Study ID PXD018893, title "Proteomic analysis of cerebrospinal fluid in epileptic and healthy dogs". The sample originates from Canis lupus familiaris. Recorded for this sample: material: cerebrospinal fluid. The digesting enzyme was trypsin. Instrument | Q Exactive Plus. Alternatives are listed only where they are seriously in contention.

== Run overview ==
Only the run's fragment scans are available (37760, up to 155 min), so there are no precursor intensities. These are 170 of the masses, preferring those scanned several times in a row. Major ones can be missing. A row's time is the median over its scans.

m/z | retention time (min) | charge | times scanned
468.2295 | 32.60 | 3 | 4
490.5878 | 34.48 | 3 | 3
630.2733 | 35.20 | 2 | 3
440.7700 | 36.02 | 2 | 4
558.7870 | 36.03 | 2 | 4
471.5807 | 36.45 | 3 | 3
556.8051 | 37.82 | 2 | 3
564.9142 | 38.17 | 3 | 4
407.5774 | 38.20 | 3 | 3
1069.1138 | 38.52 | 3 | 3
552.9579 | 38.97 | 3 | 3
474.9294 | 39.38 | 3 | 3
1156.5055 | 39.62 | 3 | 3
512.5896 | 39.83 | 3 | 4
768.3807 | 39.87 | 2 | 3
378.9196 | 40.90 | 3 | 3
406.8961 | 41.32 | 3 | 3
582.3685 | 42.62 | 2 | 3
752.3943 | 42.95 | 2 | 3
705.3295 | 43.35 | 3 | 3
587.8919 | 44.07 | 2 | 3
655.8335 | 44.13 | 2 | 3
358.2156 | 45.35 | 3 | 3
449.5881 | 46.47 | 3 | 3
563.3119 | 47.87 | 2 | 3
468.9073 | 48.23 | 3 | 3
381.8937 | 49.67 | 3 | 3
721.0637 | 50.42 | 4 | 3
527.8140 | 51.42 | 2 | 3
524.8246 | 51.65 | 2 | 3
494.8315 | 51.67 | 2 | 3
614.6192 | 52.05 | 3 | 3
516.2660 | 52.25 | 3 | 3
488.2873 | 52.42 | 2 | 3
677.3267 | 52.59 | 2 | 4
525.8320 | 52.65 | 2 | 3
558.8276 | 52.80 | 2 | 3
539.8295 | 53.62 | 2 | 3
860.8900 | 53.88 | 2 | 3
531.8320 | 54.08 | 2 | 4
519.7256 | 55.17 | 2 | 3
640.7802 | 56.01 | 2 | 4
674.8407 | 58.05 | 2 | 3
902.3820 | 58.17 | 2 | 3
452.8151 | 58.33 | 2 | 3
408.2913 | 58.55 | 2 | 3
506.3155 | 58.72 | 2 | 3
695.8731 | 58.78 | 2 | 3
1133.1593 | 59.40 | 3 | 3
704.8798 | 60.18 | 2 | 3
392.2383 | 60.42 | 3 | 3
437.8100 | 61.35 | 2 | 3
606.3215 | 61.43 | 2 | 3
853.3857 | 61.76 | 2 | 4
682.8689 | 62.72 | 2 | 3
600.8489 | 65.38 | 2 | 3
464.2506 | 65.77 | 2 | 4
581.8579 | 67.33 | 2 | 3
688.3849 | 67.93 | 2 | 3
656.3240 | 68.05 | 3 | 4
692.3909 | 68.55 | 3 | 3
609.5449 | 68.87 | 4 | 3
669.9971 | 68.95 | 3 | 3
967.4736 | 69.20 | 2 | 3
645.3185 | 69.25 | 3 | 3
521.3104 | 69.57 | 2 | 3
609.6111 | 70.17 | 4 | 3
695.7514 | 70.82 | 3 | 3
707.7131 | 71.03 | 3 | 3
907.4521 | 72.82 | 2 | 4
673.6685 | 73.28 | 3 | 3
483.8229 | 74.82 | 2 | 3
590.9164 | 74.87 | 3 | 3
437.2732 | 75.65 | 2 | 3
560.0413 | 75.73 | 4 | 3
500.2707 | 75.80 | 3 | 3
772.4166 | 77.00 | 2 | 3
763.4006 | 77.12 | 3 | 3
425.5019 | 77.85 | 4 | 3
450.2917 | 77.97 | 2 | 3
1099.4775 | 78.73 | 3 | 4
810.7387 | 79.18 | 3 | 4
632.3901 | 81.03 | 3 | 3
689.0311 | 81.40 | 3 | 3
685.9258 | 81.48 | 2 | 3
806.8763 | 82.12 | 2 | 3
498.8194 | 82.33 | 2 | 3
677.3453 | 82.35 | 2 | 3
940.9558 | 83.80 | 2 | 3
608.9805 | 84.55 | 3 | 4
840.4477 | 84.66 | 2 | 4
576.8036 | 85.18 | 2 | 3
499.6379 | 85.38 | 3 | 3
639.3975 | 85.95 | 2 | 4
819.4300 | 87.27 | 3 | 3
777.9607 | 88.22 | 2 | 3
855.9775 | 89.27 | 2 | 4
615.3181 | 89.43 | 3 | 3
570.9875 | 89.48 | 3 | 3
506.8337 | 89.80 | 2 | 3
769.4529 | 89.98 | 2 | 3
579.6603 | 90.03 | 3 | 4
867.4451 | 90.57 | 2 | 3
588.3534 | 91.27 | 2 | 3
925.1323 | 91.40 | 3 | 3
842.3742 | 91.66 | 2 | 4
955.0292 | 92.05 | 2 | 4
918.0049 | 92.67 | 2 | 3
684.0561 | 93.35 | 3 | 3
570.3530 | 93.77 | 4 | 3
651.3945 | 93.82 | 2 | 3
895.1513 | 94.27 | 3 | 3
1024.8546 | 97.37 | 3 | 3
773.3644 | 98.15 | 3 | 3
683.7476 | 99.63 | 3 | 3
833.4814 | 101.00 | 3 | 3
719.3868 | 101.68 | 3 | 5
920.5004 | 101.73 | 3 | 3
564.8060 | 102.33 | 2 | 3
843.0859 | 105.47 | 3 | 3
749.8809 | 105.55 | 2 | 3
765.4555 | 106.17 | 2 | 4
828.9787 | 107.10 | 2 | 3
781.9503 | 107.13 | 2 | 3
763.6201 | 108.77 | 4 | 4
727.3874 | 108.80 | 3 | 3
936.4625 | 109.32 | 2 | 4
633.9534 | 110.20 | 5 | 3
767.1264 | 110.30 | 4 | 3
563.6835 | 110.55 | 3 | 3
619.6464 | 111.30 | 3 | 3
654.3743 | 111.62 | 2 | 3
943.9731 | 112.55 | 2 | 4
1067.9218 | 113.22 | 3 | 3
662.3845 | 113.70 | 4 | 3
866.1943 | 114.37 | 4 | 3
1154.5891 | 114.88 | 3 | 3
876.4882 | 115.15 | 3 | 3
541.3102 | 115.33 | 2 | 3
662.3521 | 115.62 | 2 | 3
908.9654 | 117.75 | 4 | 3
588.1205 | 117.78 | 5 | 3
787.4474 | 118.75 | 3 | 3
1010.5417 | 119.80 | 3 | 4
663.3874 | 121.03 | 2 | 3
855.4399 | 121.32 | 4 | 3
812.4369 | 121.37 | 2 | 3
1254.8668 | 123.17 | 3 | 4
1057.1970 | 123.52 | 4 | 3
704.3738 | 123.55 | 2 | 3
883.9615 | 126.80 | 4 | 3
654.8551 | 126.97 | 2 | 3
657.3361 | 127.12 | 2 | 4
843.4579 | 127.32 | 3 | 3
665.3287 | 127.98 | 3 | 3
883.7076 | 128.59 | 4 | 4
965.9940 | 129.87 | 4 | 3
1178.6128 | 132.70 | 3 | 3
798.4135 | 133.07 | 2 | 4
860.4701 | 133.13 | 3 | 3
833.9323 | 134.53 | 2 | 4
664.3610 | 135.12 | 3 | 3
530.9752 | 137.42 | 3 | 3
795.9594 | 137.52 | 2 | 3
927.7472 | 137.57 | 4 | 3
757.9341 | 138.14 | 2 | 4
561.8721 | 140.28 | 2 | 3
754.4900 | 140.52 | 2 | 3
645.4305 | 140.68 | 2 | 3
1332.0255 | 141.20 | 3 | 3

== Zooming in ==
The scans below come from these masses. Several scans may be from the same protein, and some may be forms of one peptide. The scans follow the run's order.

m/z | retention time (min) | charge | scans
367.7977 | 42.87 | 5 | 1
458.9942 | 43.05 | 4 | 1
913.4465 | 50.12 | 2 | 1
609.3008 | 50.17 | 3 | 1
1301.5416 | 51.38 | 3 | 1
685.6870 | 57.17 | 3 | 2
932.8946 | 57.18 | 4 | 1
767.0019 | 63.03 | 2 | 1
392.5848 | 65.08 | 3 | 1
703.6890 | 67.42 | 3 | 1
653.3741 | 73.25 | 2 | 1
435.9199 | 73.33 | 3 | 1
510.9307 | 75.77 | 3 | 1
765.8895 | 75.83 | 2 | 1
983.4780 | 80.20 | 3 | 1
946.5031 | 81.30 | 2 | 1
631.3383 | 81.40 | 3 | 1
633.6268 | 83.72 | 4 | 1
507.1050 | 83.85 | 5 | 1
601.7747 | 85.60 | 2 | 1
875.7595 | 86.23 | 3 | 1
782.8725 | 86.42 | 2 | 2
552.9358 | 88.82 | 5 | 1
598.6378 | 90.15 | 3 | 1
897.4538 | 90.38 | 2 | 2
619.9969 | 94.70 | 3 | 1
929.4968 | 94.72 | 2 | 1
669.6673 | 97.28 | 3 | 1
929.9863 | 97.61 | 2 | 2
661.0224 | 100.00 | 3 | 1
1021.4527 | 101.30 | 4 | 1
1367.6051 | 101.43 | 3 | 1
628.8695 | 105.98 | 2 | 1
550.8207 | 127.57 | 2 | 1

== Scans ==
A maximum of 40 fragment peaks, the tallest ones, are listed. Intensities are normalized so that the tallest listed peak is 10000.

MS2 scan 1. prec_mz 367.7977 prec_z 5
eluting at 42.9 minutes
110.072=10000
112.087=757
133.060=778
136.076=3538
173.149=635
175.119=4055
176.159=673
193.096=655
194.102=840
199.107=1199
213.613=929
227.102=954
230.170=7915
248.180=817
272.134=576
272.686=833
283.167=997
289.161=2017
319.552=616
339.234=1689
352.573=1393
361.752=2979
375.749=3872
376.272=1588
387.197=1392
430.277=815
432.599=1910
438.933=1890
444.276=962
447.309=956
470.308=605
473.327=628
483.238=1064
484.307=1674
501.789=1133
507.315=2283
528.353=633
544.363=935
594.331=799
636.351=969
Fragment annotation: y1 +R 175.119, y2 +N 289.161, y3^2+ +H 213.613, y4 +G 483.238, b2^2+ +(tmt)-YK(tmt) 375.749, b3^2+ +H 444.276, b4^2+ +D 501.789, b6^2+ +QG 594.331, y2-NH3 272.134, imm. H 110.072, imm. R-NH3 112.087, imm. Y 136.076, intact tag 230.170
Possible sequences:
* (tmt)-YK(tmt)HDQGYGHNR isolated at M+2 [99%]

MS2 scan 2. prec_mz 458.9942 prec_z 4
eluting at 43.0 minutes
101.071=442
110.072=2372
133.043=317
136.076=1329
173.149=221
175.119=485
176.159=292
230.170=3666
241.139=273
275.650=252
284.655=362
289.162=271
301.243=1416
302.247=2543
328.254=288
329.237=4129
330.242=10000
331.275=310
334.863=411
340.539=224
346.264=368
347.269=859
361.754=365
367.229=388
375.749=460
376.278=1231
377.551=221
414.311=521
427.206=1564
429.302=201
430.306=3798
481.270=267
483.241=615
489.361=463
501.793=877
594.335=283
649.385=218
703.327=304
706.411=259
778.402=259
Fragment annotation: y1 +R 175.119, y2 +N 289.162, y4 +GH 483.241, y6 +GY 703.327, b2^2+ +(tmt)-YK(tmt) 375.749, b4^2+ +HD 501.793, b4^3+ 334.863, b5^3+ +Q 377.551, b6^2+ +G 594.335, imm. Q 101.071, imm. H 110.072, imm. Y 136.076, intact tag 230.170
Possible sequences:
* (tmt)-YK(tmt)HDQGYGHNR [99%]

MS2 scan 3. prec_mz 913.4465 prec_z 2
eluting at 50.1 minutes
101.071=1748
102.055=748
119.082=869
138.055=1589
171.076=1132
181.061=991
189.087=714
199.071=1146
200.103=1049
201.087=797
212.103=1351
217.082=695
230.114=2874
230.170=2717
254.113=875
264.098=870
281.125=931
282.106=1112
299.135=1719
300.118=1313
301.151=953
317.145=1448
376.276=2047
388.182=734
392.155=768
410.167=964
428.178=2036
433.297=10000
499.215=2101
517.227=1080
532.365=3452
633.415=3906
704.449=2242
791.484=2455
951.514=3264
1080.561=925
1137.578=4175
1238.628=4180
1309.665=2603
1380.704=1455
Fragment annotation: y1 +K(tmt) 376.276, y2 +G 433.297, y3 +V 532.365, y4 +T 633.415, y5 +A 704.449, y6 +S 791.484, y7 +C(cam) 951.514, y8 +E 1080.561, y9 +G 1137.578, y10 +T 1238.628, y11 +A 1309.665, y12 +A 1380.704, b2 +ES 217.082, b5 +TQA 517.227, b2-H2O 199.071, b3-H2O 300.118, b4-H2O 428.178, b5-H2O 499.215, a1 102.055, a2 189.087, internal QA 200.103, internal TQ-H2O 212.103, internal TQ 230.114, internal STQ-H2O 299.135, internal TQA 301.151, internal STQ 317.145, internal STQA 388.182, imm. Q 101.071, intact tag 230.170
Possible sequences:
* ESTQAATGEC(cam)SATVGK(tmt) [99%]

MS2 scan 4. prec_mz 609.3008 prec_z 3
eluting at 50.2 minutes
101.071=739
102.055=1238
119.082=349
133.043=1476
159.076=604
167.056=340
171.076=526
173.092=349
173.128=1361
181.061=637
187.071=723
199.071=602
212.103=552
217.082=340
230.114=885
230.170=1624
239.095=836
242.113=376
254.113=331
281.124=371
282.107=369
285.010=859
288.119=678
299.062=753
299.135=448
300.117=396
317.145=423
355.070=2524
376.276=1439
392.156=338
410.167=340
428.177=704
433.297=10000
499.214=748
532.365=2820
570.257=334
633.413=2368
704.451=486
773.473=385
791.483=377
Same neutral mass as scan 3, at another charge and at about the same time. Recurring here: scan 3's b2, y1, y2, y3, y4, y5 and y6.
Fragment annotation: y1 +K(tmt) 376.276, y2 +G 433.297, y3 +V 532.365, y4 +T 633.413, y5 +A 704.451, y6 +S 791.483, b2 +ES 217.082, y6-H2O 773.473, b2-H2O 199.071, b3-H2O 300.117, b4-H2O 428.177, b5-H2O 499.214, b6-H2O 570.257, a1 102.055, internal TG 159.076, internal AT 173.092, internal GE 187.071, internal TQ-H2O 212.103, internal TQ 230.114, internal TGE 288.119, internal STQ-H2O 299.135, internal STQ 317.145, imm. Q 101.071, imm. C(cam) 133.043, intact tag 230.170
Possible sequences:
* ESTQAATGEC(cam)SATVGK(tmt) [90%]

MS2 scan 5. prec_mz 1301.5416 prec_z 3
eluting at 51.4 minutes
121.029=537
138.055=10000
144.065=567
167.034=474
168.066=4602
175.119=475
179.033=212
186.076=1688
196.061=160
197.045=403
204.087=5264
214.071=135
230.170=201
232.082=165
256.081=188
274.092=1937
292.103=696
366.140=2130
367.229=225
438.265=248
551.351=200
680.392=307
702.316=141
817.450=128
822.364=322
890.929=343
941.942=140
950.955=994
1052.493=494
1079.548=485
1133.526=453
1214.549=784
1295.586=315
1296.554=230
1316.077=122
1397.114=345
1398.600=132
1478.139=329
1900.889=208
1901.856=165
Fragment annotation: none
Possible sequences: no reliable match

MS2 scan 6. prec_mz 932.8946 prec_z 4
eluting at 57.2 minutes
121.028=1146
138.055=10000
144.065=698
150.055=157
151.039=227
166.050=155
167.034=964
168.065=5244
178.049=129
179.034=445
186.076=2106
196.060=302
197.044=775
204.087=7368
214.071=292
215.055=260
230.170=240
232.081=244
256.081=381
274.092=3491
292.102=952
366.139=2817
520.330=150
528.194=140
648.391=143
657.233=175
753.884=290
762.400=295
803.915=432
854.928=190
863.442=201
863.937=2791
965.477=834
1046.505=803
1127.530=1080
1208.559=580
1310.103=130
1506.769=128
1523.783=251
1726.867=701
Fragment annotation: y3 +SGK(tmt) 520.330, y4 +Q 648.391, ox HexNAc fragment 138.055, ox HexNAc fragment 144.065, ox HexNAc-2H2O 168.065, ox HexNAc-H2O 186.076, ox HexNAc 204.087, ox NeuAc-H2O 274.092, ox NeuAc 292.102, ox HexHexNAc 366.139, ox Hex2HexNAc 528.194, ox HexHexNAcNeuAc 657.233, Y0^2+ 762.400, Y1^2+ 863.937, Y2^2+ 965.477, Y3^2+ 1046.505, Y4^2+ 1127.530, Y5^2+ 1208.559, Y0 1523.783, Y1 1726.867, intact tag 230.170
Possible sequences:
* (tmt)-EGN(HexNAc4Hex5NeuAc2)C(cam)SVQSGK(tmt) [90%]

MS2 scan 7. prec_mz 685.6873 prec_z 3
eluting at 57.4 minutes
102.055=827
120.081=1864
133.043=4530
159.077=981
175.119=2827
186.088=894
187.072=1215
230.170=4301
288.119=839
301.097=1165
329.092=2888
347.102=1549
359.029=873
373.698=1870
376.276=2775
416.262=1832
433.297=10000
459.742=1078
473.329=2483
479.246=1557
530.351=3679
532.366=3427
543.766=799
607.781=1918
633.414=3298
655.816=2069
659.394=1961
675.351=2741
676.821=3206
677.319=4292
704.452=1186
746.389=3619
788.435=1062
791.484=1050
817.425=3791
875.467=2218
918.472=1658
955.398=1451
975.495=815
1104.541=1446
Relative to scan 4, this peptide measures about 229.16 Da heavier. Recurring here: scan 4's y1, y2, y3, y4, y5 and y6.
Fragment annotation: y1 +K(tmt) 376.276, y2 +G 433.297, y3 +V 532.366, y4 +T 633.414, y5 +A 704.452, y6 +S 791.484, b4 675.351, b5 +A 746.389, b6 +A 817.425, b7 +T 918.472, b8 +G 975.495, b9 +E 1104.541, internal TGE 288.119, internal GEC(cam)-H2O 329.092, internal GEC(cam) 347.102, imm. E 102.055, imm. C(cam) 133.043, intact tag 230.170
Possible sequences:
* (tmt)-ESTQAATGEC(cam)SATVGK(tmt) [99%]

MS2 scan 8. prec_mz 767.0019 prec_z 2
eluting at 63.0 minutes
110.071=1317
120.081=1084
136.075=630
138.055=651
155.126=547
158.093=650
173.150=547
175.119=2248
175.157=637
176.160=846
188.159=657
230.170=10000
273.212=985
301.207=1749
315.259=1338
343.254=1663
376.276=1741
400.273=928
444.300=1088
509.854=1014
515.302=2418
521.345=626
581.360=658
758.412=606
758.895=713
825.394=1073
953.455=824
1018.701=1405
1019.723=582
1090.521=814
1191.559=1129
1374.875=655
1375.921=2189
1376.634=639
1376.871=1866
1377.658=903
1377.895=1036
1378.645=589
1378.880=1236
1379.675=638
Fragment annotation: y1 +K(tmt) 376.276, y5 1018.701, y5^2+ 509.854, b1 +(tmt)-A 301.207, b2 +V 400.273, b3 +D 515.302, a1 273.212, intact tag 230.170
Possible sequences:
* (tmt)-AVDTALK(tmt)K(tmt) [98%]

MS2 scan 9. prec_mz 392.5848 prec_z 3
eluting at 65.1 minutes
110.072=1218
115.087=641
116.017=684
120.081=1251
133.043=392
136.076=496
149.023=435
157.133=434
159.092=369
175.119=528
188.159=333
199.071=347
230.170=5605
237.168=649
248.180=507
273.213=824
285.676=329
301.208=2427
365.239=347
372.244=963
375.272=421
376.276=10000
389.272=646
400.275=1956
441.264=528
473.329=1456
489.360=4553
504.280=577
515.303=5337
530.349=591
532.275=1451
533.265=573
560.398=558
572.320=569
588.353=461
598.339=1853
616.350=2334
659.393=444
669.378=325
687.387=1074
Against scan 8, this peptide measures about 357.26 Da lighter. Recurring here: that scan's b1, b2, b3 and y1.
Fragment annotation: y1 +K(tmt) 376.276, y2 +L 489.360, y3 +A 560.398, b1 +(tmt)-A 301.208, b2 +V 400.275, b3 +D 515.303, b4 +T 616.350, b5 +A 687.387, b4-H2O 598.339, b5-H2O 669.378, a1 273.213, a4 588.353, a5 659.393, intact tag 230.170
Possible sequences:
* (tmt)-AVDTALK(tmt) [98%]

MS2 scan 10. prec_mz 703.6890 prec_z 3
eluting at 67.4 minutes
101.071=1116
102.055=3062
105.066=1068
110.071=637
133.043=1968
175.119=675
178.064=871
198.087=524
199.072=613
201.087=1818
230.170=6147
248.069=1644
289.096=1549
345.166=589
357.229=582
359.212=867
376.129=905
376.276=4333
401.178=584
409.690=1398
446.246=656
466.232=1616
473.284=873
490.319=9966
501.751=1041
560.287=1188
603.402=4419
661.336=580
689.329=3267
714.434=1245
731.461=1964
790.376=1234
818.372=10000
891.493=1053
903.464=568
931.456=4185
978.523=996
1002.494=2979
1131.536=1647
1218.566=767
Fragment annotation: y1 +K(tmt) 376.276, y2 +N 490.319, y3 +I 603.402, y4 +Q 731.461, y5 +C(cam) 891.493, y6 +S 978.523, b1 +(tmt)-E 359.212, b2 +S 446.246, b3 +N 560.287, b4 +E 689.329, b5 +E 818.372, b6 +L 931.456, b7 +A 1002.494, b8 +E 1131.536, b9 +S 1218.566, y4-NH3 714.434, a4 661.336, a5 790.376, a6 903.464, internal AE 201.087, internal SC(cam) 248.069, internal C(cam)Q 289.096, internal SC(cam)Q 376.129, imm. Q 101.071, imm. E 102.055, imm. C(cam) 133.043, intact tag 230.170
Possible sequences:
* (tmt)-ESNEELAESC(cam)QINK(tmt) [99%]

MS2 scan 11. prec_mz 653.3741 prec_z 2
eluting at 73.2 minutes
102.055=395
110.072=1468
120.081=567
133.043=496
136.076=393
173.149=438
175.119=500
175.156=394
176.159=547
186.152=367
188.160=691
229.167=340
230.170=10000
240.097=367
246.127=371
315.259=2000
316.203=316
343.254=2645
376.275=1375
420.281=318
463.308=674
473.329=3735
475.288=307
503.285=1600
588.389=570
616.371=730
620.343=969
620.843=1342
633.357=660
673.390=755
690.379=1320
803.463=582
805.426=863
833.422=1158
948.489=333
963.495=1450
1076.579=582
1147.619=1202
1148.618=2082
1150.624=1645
Fragment annotation: y1 +K(tmt) 376.275, y2 +P 473.329, y3 +C(cam) 633.357, y4 +G 690.379, y5 +L 803.463, y6 +C(cam) 963.495, b1 +(tmt)-I 343.254, b2 +C(cam) 503.285, b3 +L 616.371, b4 +G 673.390, b5 +C(cam) 833.422, a1 315.259, a2 475.288, a5 805.426, imm. C(cam) 133.043, intact tag 230.170
Possible sequences:
* (tmt)-IC(cam)LGC(cam)PK(tmt) [99%]

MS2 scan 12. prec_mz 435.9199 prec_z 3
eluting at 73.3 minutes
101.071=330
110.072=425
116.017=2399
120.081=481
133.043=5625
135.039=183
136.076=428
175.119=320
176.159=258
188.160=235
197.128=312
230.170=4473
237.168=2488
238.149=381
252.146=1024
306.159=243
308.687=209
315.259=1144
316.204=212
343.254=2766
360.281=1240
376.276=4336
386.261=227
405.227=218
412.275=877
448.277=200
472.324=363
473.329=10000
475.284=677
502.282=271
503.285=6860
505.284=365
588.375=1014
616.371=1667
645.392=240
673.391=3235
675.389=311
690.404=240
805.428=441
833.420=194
Same neutral mass as scan 11, in a different charge state and at about the same time. Shared peaks include that scan's b1, b2, b3, b4, b5, y1 and y2.
Fragment annotation: y1 +K(tmt) 376.276, y2 +P 473.329, y2^2+ 237.168, b1 +(tmt)-I 343.254, b2 +C(cam) 503.285, b3 +L 616.371, b4 +G 673.391, b5 +C(cam) 833.420, a1 315.259, a3 588.375, a4 645.392, a5 805.428, imm. C(cam) 133.043, intact tag 230.170
Possible sequences:
* (tmt)-IC(cam)LGC(cam)PK(tmt) [99%]

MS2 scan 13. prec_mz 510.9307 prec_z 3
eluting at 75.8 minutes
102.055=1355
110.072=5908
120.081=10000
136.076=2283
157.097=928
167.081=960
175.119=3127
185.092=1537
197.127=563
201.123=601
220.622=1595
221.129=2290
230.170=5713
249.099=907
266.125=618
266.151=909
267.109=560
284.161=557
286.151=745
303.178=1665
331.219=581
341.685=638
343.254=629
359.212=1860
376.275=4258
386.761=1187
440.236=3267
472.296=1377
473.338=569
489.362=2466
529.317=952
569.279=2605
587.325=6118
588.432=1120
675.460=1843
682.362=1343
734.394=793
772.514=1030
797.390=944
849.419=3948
Fragment annotation: y1 +R 175.119, y2 +Q 303.178, y3 +H 440.236, y3^2+ 220.622, y4 +E 569.279, y5 +L 682.362, y5^2+ 341.685, y6 +D 797.390, b1 +(tmt)-E 359.212, b2 +L 472.296, b3 +D 587.325, b4 +F 734.394, b5 +D 849.419, y2-NH3 286.151, a1 331.219, internal EH-H2O 249.099, internal HQ 266.125, internal EH 267.109, imm. E 102.055, imm. H 110.072, imm. F 120.081, intact tag 230.170
Possible sequences:
* (tmt)-ELDFDLEHQR [99%]

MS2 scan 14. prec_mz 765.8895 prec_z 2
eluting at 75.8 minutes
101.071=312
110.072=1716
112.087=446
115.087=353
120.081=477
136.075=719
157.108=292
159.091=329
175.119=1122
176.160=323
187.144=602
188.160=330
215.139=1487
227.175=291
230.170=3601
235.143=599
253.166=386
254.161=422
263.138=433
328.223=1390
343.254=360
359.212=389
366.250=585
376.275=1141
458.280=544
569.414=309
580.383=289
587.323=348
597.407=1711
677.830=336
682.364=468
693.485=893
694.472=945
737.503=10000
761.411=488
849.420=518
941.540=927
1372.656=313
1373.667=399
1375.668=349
The same neutral mass as scan 13, in a different charge state and at about the same time. The peaks in common include that scan's b1, b3, b5, y1 and y5.
Fragment annotation: y1 +R 175.119, y5 682.364, b1 +(tmt)-E 359.212, b3 +LD 587.323, b5 +FD 849.420, y1-H2O 157.108, imm. Q 101.071, imm. H 110.072, imm. R-NH3 112.087, imm. F 120.081, intact tag 230.170
Possible sequences:
* (tmt)-ELDFDLEHQR [90%]

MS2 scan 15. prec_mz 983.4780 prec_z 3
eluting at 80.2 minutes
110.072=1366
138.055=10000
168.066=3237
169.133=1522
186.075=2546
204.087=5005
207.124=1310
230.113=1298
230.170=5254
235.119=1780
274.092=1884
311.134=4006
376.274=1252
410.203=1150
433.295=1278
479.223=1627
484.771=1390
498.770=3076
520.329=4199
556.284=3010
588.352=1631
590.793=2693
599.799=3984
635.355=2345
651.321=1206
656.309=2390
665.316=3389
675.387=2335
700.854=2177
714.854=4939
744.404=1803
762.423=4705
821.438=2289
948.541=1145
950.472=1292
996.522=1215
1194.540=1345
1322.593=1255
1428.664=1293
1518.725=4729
Fragment annotation: y1 +K(tmt) 376.274, y2 +G 433.295, y3 +S 520.329, y4 +D 635.355, y5 +W 821.438, y6 +E 950.472, y8 +DE 1194.540, y9 +Q 1322.593, y11 +PV 1518.725, b4 588.352, b5 +S 675.387, b6 +S 762.423, b8 +PH 996.522, b8^2+ 498.770, b9^2+ +N(deam) 556.284, b10^2+ +S 599.799, b11^2+ +M 665.316, b12^2+ +V 714.854, b6-H2O 744.404, b10-H2O^2+ 590.793, b11-H2O^2+ 656.309, internal PH-CO 207.124, internal PH 235.119, imm. H 110.072, intact tag 230.170
Possible sequences:
* (tmt)-GTTVSSPHN(deam)SMVPVQDEEWDSGK(tmt) isolated at M+2 [90%]

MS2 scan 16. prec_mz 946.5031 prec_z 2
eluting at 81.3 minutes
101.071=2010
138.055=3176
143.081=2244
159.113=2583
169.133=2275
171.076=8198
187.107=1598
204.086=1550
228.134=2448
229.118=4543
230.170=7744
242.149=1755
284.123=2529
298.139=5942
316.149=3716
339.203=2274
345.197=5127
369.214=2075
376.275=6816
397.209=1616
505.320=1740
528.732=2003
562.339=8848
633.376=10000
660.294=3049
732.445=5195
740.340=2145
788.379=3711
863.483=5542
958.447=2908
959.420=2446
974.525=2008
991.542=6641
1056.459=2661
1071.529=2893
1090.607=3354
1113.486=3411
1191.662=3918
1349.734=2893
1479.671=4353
Fragment annotation: y1 +K(tmt) 376.275, y2 +E 505.320, y3 +G 562.339, y4 +A 633.376, y5 +V 732.445, y6 +M 863.483, y7 +Q 991.542, y8 +V 1090.607, y9 +T 1191.662, y11 +SA 1349.734, b2 +ID 229.118, b3 +S 316.149, y7-NH3 974.525, b3-H2O 298.139, b4-H2O 397.209, internal SV-CO 159.113, internal SV 187.107, internal VQ 228.134, imm. Q 101.071, intact tag 230.170
Possible sequences:
* IDSVQSATVQMVAGEK(tmt) [99%]

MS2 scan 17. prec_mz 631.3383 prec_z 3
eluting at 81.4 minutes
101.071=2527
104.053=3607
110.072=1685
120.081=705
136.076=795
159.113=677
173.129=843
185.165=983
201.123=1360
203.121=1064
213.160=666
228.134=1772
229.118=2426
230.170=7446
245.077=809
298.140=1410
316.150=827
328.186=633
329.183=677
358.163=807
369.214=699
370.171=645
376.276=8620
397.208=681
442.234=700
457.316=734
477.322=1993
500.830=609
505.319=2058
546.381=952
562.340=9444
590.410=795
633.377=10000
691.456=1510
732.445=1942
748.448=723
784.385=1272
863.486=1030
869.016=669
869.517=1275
The same neutral mass as scan 16, at another charge and at about the same time. Recurring here: scan 16's b2, b3, y1, y2, y3, y4, y5 and y6.
Fragment annotation: y1 +K(tmt) 376.276, y2 +E 505.319, y3 +G 562.340, y4 +A 633.377, y5 +V 732.445, y6 +M 863.486, b2 +ID 229.118, b3 +S 316.150, b3-H2O 298.140, b4-H2O 397.208, b8-H2O 784.385, a2 201.123, internal VQ 228.134, internal TVQ 329.183, imm. Q 101.071, imm. M 104.053, intact tag 230.170
Possible sequences:
* IDSVQSATVQMVAGEK(tmt) [99%]

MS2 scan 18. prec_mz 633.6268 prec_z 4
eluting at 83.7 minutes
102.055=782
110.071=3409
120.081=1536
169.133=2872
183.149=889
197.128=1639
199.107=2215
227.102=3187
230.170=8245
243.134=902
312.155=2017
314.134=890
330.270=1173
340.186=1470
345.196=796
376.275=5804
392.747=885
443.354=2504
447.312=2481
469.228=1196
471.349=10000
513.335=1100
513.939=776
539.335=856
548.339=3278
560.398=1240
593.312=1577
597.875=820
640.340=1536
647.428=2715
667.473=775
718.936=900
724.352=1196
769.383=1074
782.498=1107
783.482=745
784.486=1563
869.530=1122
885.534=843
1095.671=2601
Fragment annotation: y1 +K(tmt) 376.275, y2 +A 447.312, y3 +I 560.398, y4 +S 647.428, y5 +H 784.486, y5^2+ 392.747, y6 +T 885.534, y8 +PL 1095.671, y8^2+ 548.339, y9^2+ +V 597.875, y11^2+ +LE 718.936, b2 +K(tmt)I 471.349, b4 +PV 667.473, b5 +D 782.498, b6 +S 869.530, y8-H2O^2+ 539.335, a1 330.270, a2 443.354, internal PV-CO 169.133, internal PV 197.128, internal PE-CO 199.107, internal PE 227.102, internal EL 243.134, internal PVD 312.155, internal SPE 314.134, internal PEL 340.186, internal PELE 469.228, imm. E 102.055, imm. H 110.071, intact tag 230.170
Possible sequences:
* K(tmt)IPVDSPELEVPLTHSIAK(tmt) [95%]

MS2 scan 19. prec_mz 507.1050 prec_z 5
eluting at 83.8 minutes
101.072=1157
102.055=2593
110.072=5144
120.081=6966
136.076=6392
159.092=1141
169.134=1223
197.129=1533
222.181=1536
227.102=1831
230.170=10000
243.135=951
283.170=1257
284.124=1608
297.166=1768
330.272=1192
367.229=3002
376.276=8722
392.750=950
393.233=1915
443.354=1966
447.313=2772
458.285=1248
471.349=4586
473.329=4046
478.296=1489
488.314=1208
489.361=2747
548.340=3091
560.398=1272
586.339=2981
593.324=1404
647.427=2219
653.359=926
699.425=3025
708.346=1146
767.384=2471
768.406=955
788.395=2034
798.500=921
The same neutral mass as scan 18, in a different charge state and at about the same time. Shared peaks include that scan's b2, y1, y2, y3, y4, y5^2+ and y8^2+.
Fragment annotation: y1 +K(tmt) 376.276, y2 +A 447.313, y3 +I 560.398, y4 +S 647.427, y5^2+ +H 392.750, y8^2+ +PLT 548.340, b2 +K(tmt)I 471.349, a1 330.272, a2 443.354, imm. E 102.055, imm. H 110.072, intact tag 230.170
Possible sequences:
* K(tmt)IPVDSPELEVPLTHSIAK(tmt) [90%]

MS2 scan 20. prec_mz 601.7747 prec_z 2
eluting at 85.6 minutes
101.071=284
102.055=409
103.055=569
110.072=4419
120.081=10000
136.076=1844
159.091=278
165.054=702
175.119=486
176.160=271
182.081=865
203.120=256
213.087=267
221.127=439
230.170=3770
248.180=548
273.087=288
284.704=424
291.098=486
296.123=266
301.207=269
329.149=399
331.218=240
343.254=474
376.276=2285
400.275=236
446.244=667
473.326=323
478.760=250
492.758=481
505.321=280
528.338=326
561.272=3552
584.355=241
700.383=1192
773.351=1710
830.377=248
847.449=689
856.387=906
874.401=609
Fragment annotation: y1 +Y 182.081, y2 +F 329.149, b1 +(tmt)-T 331.218, b2 +D 446.244, b3 +D 561.272, b5 +PD 773.351, b6 +T 874.401, b6-H2O 856.387, internal DP 213.087, imm. F 120.081, imm. Y 136.076, intact tag 230.170
Possible sequences:
* (tmt)-TDDPDTFY [99%]

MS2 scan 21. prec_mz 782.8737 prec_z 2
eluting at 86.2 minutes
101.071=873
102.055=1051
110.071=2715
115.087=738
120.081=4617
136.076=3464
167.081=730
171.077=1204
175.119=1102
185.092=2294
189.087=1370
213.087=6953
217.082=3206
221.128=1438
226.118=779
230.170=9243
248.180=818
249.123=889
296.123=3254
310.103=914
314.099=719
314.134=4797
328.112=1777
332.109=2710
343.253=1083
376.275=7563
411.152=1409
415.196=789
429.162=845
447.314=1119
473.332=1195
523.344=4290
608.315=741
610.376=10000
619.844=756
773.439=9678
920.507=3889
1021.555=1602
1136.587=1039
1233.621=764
Fragment annotation: y1 +K(tmt) 376.275, y2 +F 523.344, y3 +S 610.376, y4 +Y 773.439, y5 +F 920.507, y6 +T 1021.555, y7 +D 1136.587, b2 +TD 217.082, b3 +D 332.109, b4 +P 429.162, y8-H2O^2+ 608.315, b3-H2O 314.099, b4-H2O 411.152, a2 189.087, internal DP-CO 185.092, internal DP 213.087, internal TF-CO 221.128, internal TF 249.123, internal PDT-H2O 296.123, internal PDT 314.134, internal DDP 328.112, imm. F 120.081, imm. Y 136.076, intact tag 230.170
Possible sequences:
* TDDPDTFYSFK(tmt) [99%]

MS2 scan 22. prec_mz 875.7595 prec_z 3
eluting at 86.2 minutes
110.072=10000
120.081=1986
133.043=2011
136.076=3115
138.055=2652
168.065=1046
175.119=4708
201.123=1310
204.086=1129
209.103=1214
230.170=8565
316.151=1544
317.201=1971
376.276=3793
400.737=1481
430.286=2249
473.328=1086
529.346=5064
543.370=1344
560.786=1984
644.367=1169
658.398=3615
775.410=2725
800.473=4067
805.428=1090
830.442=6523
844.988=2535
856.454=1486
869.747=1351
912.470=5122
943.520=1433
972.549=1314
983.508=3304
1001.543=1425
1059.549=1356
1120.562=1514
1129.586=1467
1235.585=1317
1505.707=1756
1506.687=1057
Fragment annotation: y1 +R 175.119, y4 +LQL 529.346, y5 +D 644.367, y6 +M 775.410, y7 +H 912.470, y8 +A 983.508, y9 +H 1120.562, y9^2+ 560.786, y10 +D 1235.585, b1 +(tmt)-S 317.201, b2 +L 430.286, b3 +L 543.370, b4 +N(deam) 658.398, b6 +GD 830.442, b7 +I 943.520, b9 +GE 1129.586, b12 +C(cam)TD 1505.707, precursor-H2O^3+ 869.747, internal HA 209.103, imm. H 110.072, imm. C(cam) 133.043, intact tag 230.170
Possible sequences:
* (tmt)-SLLN(deam)GDIGEC(cam)TDHAHMDLQLR [99%]

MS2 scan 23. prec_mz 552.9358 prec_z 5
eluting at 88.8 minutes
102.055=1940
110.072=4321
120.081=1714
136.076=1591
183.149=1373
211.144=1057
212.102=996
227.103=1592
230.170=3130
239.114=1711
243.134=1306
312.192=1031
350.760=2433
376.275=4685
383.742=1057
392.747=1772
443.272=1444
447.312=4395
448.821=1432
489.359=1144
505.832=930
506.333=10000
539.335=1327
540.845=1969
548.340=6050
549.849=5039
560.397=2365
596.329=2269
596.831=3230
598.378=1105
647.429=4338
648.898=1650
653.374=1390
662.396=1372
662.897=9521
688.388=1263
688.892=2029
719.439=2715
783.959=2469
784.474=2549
Compared with scan 19, this peptide measures about 229.15 Da heavier. The peaks in common include that scan's y1, y2, y3, y4, y5^2+ and y8^2+.
Fragment annotation: y1 +K(tmt) 376.275, y2 +A 447.312, y3 +I 560.397, y4 +S 647.429, y5^2+ +H 392.747, y6^2+ +T 443.272, y8^2+ +PL 548.340, y10^2+ +EV 662.396, b2^2+ +(tmt)-K(tmt)I 350.760, b4^2+ +PV 448.821, b5^2+ +D 506.333, b6^2+ +S 549.849, b7^2+ +P 598.378, b8^2+ +E 662.897, b9^2+ +L 719.439, b10^2+ +E 783.959, y5-H2O^2+ 383.742, y8-H2O^2+ 539.335, b6-H2O^2+ 540.845, internal IP-CO 183.149, internal IP 211.144, internal PE 227.103, internal TH 239.114, internal EL 243.134, internal PLT 312.192, imm. E 102.055, imm. H 110.072, intact tag 230.170
Possible sequences:
* (tmt)-K(tmt)IPVDSPELEVPLTHSIAK(tmt) [99%]

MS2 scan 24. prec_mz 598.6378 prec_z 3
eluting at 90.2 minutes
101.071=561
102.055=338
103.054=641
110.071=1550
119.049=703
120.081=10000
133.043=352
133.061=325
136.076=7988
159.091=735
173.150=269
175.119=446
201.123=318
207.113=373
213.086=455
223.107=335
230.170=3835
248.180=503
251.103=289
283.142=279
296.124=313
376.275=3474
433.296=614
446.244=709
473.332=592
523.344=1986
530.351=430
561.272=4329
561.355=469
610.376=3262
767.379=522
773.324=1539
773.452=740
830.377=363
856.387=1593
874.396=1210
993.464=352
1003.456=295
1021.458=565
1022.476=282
Against scan 21, this peptide measures about 229.16 Da heavier. Shared peaks include scan 21's y1, y2 and y3. Shifted by that mass: scan 21's b2 to 446.244, b3 to 561.272.
Fragment annotation: y1 +K(tmt) 376.275, y2 +F 523.344, y3 +S 610.376, b2 +(tmt)-TD 446.244, b3 +D 561.272, b6 +PDT 874.396, b7 +F 1021.458, b6-H2O 856.387, b7-H2O 1003.456, internal DP 213.086, internal YS-CO 223.107, internal YS 251.103, imm. F 120.081, imm. Y 136.076, intact tag 230.170
Possible sequences:
* (tmt)-TDDPDTFYSFK(tmt) [99%]

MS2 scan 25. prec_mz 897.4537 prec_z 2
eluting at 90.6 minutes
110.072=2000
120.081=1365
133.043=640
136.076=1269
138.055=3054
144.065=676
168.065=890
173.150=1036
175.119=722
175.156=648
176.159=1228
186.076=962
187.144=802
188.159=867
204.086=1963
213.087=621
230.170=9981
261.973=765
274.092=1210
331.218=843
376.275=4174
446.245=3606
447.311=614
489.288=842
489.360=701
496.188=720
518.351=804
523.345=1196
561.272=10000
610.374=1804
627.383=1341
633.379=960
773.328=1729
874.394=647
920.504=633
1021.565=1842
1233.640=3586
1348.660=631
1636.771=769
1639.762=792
Same neutral mass as scan 24, at another charge and at about the same time. Shared peaks include that scan's b2, b3, b6, y1, y2 and y3.
Fragment annotation: y1 +K(tmt) 376.275, y2 +F 523.345, y3 +S 610.374, y5 +FY 920.504, y6 +T 1021.565, y8 +PD 1233.640, y9 +D 1348.660, b1 +(tmt)-T 331.218, b2 +D 446.245, b3 +D 561.272, b6 +PDT 874.394, internal DP 213.087, imm. F 120.081, imm. Y 136.076, intact tag 230.170
Possible sequences:
* (tmt)-TDDPDTFYSFK(tmt) [99%]

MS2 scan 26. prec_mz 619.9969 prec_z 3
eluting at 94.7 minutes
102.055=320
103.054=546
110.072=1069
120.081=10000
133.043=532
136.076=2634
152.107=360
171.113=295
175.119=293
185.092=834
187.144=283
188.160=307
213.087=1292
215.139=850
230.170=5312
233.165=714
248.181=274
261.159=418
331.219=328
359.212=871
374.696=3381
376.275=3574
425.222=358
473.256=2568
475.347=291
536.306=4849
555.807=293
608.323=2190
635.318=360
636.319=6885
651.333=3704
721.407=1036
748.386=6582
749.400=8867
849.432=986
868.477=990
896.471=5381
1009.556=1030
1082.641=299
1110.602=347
Fragment annotation: y1 +K(tmt) 376.275, y2 +C(cam) 536.306, y3 +D 651.333, y4 +P 748.386, y4^2+ 374.696, y5 +T 849.432, y5^2+ 425.222, b1 +(tmt)-E 359.212, b2 +N 473.256, b3 +Y 636.319, b4 +L 749.400, b5 +F 896.471, b6 +L 1009.556, b7 +T 1110.602, a1 331.219, a3 608.323, a4 721.407, a5 868.477, internal PD-CO 185.092, internal LT-CO 187.144, internal PD 213.087, internal LT 215.139, internal LF-CO 233.165, internal LF 261.159, imm. E 102.055, imm. F 120.081, imm. C(cam) 133.043, imm. Y 136.076, intact tag 230.170
Possible sequences:
* (tmt)-ENYLFLTPDC(cam)K(tmt) [99%]

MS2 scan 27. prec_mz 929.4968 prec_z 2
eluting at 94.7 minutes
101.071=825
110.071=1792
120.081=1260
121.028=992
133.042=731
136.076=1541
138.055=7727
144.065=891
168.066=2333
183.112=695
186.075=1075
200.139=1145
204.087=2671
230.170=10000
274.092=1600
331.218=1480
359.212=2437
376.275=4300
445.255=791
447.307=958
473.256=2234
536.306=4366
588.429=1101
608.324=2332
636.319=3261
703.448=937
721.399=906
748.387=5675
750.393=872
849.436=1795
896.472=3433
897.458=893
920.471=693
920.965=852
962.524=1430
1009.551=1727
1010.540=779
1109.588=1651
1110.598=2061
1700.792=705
Same neutral mass as scan 26, in a different charge state and at about the same time. Shared peaks include that scan's b3, b5, b6, b7, y1, y2, y4 and y5.
Fragment annotation: y1 +K(tmt) 376.275, y2 +C(cam) 536.306, y4 +PD 748.387, y5 +T 849.436, y6 +L 962.524, y7 +F 1109.588, y10^2+ +NYL 750.393, b1 +(tmt)-E 359.212, b2 +N 473.256, b3 +Y 636.319, b5 +LF 896.472, b6 +L 1009.551, b7 +T 1110.598, a1 331.218, a3 608.324, imm. F 120.081, imm. C(cam) 133.042, imm. Y 136.076, intact tag 230.170
Possible sequences:
* (tmt)-ENYLFLTPDC(cam)K(tmt) [99%]

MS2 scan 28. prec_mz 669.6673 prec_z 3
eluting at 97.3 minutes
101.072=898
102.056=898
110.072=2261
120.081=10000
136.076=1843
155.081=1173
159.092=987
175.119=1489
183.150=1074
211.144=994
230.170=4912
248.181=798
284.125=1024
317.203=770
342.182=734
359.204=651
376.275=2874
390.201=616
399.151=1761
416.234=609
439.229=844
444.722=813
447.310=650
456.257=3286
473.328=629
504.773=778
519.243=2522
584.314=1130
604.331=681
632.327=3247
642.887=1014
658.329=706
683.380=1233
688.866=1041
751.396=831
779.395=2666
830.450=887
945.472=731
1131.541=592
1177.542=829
Fragment annotation: y1 +R 175.119, y3 +PS 359.204, y4 +P 456.257, y5 +Q 584.314, y6 +V 683.380, y7 +F 830.450, y8 +D 945.472, y10 +GE 1131.541, b1 +(tmt)-C(cam) 390.201, b2 +E 519.243, b3 +L 632.327, b4 +F 779.395, b8 1177.542, y4-NH3 439.229, a3 604.331, a4 751.396, internal PG 155.081, internal PGE 284.125, internal PGED 399.151, imm. Q 101.072, imm. E 102.056, imm. F 120.081, intact tag 230.170
Possible sequences:
* (tmt)-C(cam)ELFPGEDFVQPPSR [99%]

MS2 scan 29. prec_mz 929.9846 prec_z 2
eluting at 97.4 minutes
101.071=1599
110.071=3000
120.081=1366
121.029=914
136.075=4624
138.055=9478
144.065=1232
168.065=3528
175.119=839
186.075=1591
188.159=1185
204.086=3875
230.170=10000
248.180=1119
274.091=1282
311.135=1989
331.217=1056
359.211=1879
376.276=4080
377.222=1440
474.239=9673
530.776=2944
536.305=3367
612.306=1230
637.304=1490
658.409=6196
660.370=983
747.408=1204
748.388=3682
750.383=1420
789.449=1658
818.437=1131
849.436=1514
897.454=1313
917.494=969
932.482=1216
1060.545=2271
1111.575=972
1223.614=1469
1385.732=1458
Compared with scan 27, this peptide measures about 0.98 Da heavier. The peaks in common include that scan's b1, y1, y2, y4 and y5. Moved by the same mass: that scan's b2 to 474.239, b3 to 637.304, b5 to 897.454, b7 to 1111.575.
Fragment annotation: y1 +K(tmt) 376.276, y2 +C(cam) 536.305, y4 +PD 748.388, y5 +T 849.436, y9 1385.732, b1 +(tmt)-E 359.211, b2 +N(deam) 474.239, b3 +Y 637.304, b4 +L 750.383, b5 +F 897.454, b7 +LT 1111.575, a1 331.217, imm. F 120.081, imm. Y 136.075, intact tag 230.170
Possible sequences:
* (tmt)-EN(deam)YLFLTPDC(cam)K(tmt) [99%]

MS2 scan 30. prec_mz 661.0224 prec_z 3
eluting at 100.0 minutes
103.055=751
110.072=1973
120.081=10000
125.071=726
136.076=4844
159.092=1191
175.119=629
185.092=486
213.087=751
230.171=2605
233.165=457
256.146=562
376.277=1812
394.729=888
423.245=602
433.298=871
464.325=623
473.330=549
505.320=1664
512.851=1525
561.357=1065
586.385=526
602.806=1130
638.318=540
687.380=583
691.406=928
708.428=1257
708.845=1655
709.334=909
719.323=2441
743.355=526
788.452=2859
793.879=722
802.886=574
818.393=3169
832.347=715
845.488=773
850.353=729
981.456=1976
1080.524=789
Fragment annotation: y1 +K(tmt) 376.277, y2 +E 505.320, y4 +PW 788.452, y4^2+ 394.729, b4 719.323, b5 +V 818.393, b6 +Y 981.456, b7 +V 1080.524, imm. Y 136.076, imm. W 159.092, intact tag 230.171
Possible sequences:
* (tmt)-C(cam)EAEVYVIPWEK(tmt) [99%]

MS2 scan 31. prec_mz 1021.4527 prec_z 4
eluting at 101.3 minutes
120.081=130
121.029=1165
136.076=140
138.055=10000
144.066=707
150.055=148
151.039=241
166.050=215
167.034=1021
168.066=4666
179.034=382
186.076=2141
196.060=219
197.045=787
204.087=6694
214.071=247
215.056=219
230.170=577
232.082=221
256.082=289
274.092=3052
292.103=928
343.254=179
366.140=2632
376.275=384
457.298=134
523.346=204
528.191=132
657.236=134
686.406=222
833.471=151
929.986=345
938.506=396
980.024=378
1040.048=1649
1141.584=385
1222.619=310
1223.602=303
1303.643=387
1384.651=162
Fragment annotation: y1 +K(tmt) 376.275, y2 +F 523.346, y3 +Y 686.406, y4 +F 833.471, b1 +(tmt)-L 343.254, b2 +N 457.298, ox HexNAc fragment 138.055, ox HexNAc fragment 144.066, ox HexNAc-2H2O 168.066, ox HexNAc-H2O 186.076, ox HexNAc 204.087, ox NeuAc-H2O 274.092, ox NeuAc 292.103, ox HexHexNAc 366.140, ox Hex2HexNAc 528.191, ox HexHexNAcNeuAc 657.236, Y0^2+ 938.506, Y1^2+ 1040.048, Y2^2+ 1141.584, Y3^2+ 1222.619, Y4^2+ 1303.643, Y5^2+ 1384.651, imm. F 120.081, imm. Y 136.076, intact tag 230.170
Possible sequences:
* (tmt)-LNAENN(HexNAc4Hex5NeuAc2)GTFYFK(tmt) isolated at M+2 [90%]

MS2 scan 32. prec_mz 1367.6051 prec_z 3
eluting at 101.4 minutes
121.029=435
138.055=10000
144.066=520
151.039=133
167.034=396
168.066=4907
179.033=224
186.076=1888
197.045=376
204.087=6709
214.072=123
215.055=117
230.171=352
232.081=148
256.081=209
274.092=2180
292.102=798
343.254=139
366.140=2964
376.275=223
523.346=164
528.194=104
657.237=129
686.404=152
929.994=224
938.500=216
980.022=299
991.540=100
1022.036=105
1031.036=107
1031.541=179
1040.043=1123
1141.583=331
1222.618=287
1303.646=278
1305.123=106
Fragment annotation: y1 +K(tmt) 376.275, y2 +F 523.346, y3 +Y 686.404, y6 +GTF 991.540, b1 +(tmt)-L 343.254, ox HexNAc fragment 138.055, ox HexNAc fragment 144.066, ox HexNAc-2H2O 168.066, ox HexNAc-H2O 186.076, ox HexNAc 204.087, ox HexHexNAc 366.140, ox Hex2HexNAc 528.194, Y0^2+ 938.500, Y1^2+ 1040.043, Y2^2+ 1141.583, Y3^2+ 1222.618, Y4^2+ 1303.646, intact tag 230.171
Possible sequences:
* (tmt)-LNAENNGTFYFK(tmt), glycosylated (about 2223 Da of glycan, composition uncertain), taking the precursor as the M+2 isotope peak [90%]

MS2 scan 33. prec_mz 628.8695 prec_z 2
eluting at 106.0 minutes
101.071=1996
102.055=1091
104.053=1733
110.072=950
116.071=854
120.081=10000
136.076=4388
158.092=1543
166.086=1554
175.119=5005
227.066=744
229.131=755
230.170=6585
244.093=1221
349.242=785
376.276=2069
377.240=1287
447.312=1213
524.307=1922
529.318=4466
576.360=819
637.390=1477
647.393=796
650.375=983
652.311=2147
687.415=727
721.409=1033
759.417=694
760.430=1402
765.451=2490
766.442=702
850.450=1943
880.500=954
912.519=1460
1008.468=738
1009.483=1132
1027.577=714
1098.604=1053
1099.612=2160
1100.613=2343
Fragment annotation: y1 +R 175.119, y7 880.500, b1 +(tmt)-F 377.240, b2 +F 524.307, b3 +I 637.390, b4 +Q 765.451, b5 +F 912.519, y1-NH3 158.092, y2-NH3 229.131, a1 349.242, imm. Q 101.071, imm. F 120.081, intact tag 230.170
Possible sequences:
* (tmt)-FFIQFVAR [99%]

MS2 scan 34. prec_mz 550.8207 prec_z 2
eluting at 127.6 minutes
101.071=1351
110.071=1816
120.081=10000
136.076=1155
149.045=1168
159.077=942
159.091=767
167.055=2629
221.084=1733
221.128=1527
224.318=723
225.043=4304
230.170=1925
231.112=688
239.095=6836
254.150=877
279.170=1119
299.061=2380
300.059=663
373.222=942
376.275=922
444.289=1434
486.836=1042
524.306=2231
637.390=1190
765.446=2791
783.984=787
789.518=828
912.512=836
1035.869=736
Relative to scan 33, the neutral mass is about 156.10 Da lighter. The peaks in common include that scan's b2, b3, b4 and b5.
Fragment annotation: b2 +(tmt)-FF 524.306, b3 +I 637.390, b4 +Q 765.446, b5 +F 912.512, imm. Q 101.071, imm. F 120.081, intact tag 230.170
Possible sequences:
* (tmt)-FFIQFVA [90%]

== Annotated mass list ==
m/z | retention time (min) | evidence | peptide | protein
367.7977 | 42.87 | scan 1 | (tmt)-YK(tmt)HDQGYGHNR isolated at M+2 | Thiol proteinase inhibitor (A0A8C0SVC3)
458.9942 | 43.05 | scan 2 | (tmt)-YK(tmt)HDQGYGHNR | Thiol proteinase inhibitor (A0A8C0SVC3)
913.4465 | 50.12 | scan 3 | ESTQAATGEC(cam)SATVGK(tmt) | Thiol proteinase inhibitor (A0A8C0SVC3)
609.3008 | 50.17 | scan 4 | ESTQAATGEC(cam)SATVGK(tmt) | Thiol proteinase inhibitor (A0A8C0SVC3)
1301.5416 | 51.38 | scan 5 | unassigned | -
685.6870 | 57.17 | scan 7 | (tmt)-ESTQAATGEC(cam)SATVGK(tmt) | Thiol proteinase inhibitor (A0A8C0SVC3)
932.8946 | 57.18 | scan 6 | (tmt)-EGN(HexNAc4Hex5NeuAc2)C(cam)SVQSGK(tmt) | Thiol proteinase inhibitor (A0A8C0SVC3)
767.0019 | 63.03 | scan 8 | (tmt)-AVDTALK(tmt)K(tmt) | Thiol proteinase inhibitor (A0A8C0SVC3)
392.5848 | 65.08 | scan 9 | (tmt)-AVDTALK(tmt) | Thiol proteinase inhibitor (A0A8C0SVC3)
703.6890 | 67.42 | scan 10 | (tmt)-ESNEELAESC(cam)QINK(tmt) | Thiol proteinase inhibitor (A0A8C0SVC3)
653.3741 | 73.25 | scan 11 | (tmt)-IC(cam)LGC(cam)PK(tmt) | Thiol proteinase inhibitor (A0A8C0SVC3)
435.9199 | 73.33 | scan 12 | (tmt)-IC(cam)LGC(cam)PK(tmt) | Thiol proteinase inhibitor (A0A8C0SVC3)
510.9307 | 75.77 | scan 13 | (tmt)-ELDFDLEHQR | Thiol proteinase inhibitor (A0A8C0SVC3)
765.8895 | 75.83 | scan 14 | (tmt)-ELDFDLEHQR | Thiol proteinase inhibitor (A0A8C0SVC3)
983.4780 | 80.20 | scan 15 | (tmt)-GTTVSSPHN(deam)SMVPVQDEEWDSGK(tmt) isolated at M+2 | Thiol proteinase inhibitor (A0A8C0SVC3)
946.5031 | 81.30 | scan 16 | IDSVQSATVQMVAGEK(tmt) | Thiol proteinase inhibitor (A0A8C0SVC3)
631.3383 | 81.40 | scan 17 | IDSVQSATVQMVAGEK(tmt) | Thiol proteinase inhibitor (A0A8C0SVC3)
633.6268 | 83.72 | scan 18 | K(tmt)IPVDSPELEVPLTHSIAK(tmt) | Thiol proteinase inhibitor (A0A8C0SVC3)
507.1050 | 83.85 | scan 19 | K(tmt)IPVDSPELEVPLTHSIAK(tmt) | Thiol proteinase inhibitor (A0A8C0SVC3)
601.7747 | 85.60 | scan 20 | (tmt)-TDDPDTFY | Thiol proteinase inhibitor (A0A8C0SVC3)
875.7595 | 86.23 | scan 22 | (tmt)-SLLN(deam)GDIGEC(cam)TDHAHMDLQLR | Thiol proteinase inhibitor (A0A8C0SVC3)
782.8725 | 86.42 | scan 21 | TDDPDTFYSFK(tmt) | Thiol proteinase inhibitor (A0A8C0SVC3)
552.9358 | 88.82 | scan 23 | (tmt)-K(tmt)IPVDSPELEVPLTHSIAK(tmt) | Thiol proteinase inhibitor (A0A8C0SVC3)
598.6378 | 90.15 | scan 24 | (tmt)-TDDPDTFYSFK(tmt) | Thiol proteinase inhibitor (A0A8C0SVC3)
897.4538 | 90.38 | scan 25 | (tmt)-TDDPDTFYSFK(tmt) | Thiol proteinase inhibitor (A0A8C0SVC3)
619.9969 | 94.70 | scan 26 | (tmt)-ENYLFLTPDC(cam)K(tmt) | Thiol proteinase inhibitor (A0A8C0SVC3)
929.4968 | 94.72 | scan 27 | (tmt)-ENYLFLTPDC(cam)K(tmt) | Thiol proteinase inhibitor (A0A8C0SVC3)
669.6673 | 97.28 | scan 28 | (tmt)-C(cam)ELFPGEDFVQPPSR | Thiol proteinase inhibitor (A0A8C0SVC3)
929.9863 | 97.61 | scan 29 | (tmt)-EN(deam)YLFLTPDC(cam)K(tmt) | Thiol proteinase inhibitor (A0A8C0SVC3)
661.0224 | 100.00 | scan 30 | (tmt)-C(cam)EAEVYVIPWEK(tmt) | Thiol proteinase inhibitor (A0A8C0SVC3)
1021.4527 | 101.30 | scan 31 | (tmt)-LNAENN(HexNAc4Hex5NeuAc2)GTFYFK(tmt) isolated at M+2 | Thiol proteinase inhibitor (A0A8C0SVC3)
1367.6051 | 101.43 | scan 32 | (tmt)-LNAENNGTFYFK(tmt), glycosylated (about 2223 Da of glycan, composition uncertain), taking the precursor as the M+2 isotope peak | Thiol proteinase inhibitor (A0A8C0SVC3)
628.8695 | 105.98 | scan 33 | (tmt)-FFIQFVAR | Thiol proteinase inhibitor (A0A8C0SVC3)
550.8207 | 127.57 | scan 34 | (tmt)-FFIQFVA | Thiol proteinase inhibitor (A0A8C0SVC3)

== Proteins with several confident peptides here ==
- Scans 1, 2, 3, 4, 6, 7, 8, 9, 10, 11, 12, 13, 14, 15, 16, 17, 18, 19, 20, 21, 22, 23, 24, 25, 26, 27, 28, 29, 30, 31, 32, 33 and 34: 20 peptides of Thiol proteinase inhibitor (A0A8C0SVC3). These scans cover residues 36-43, 65-75, 80-89, 98-113, 209-240, 248-324, 331-344, 351-362, 399-421, 443-453 and 474-483 of its 650 residues.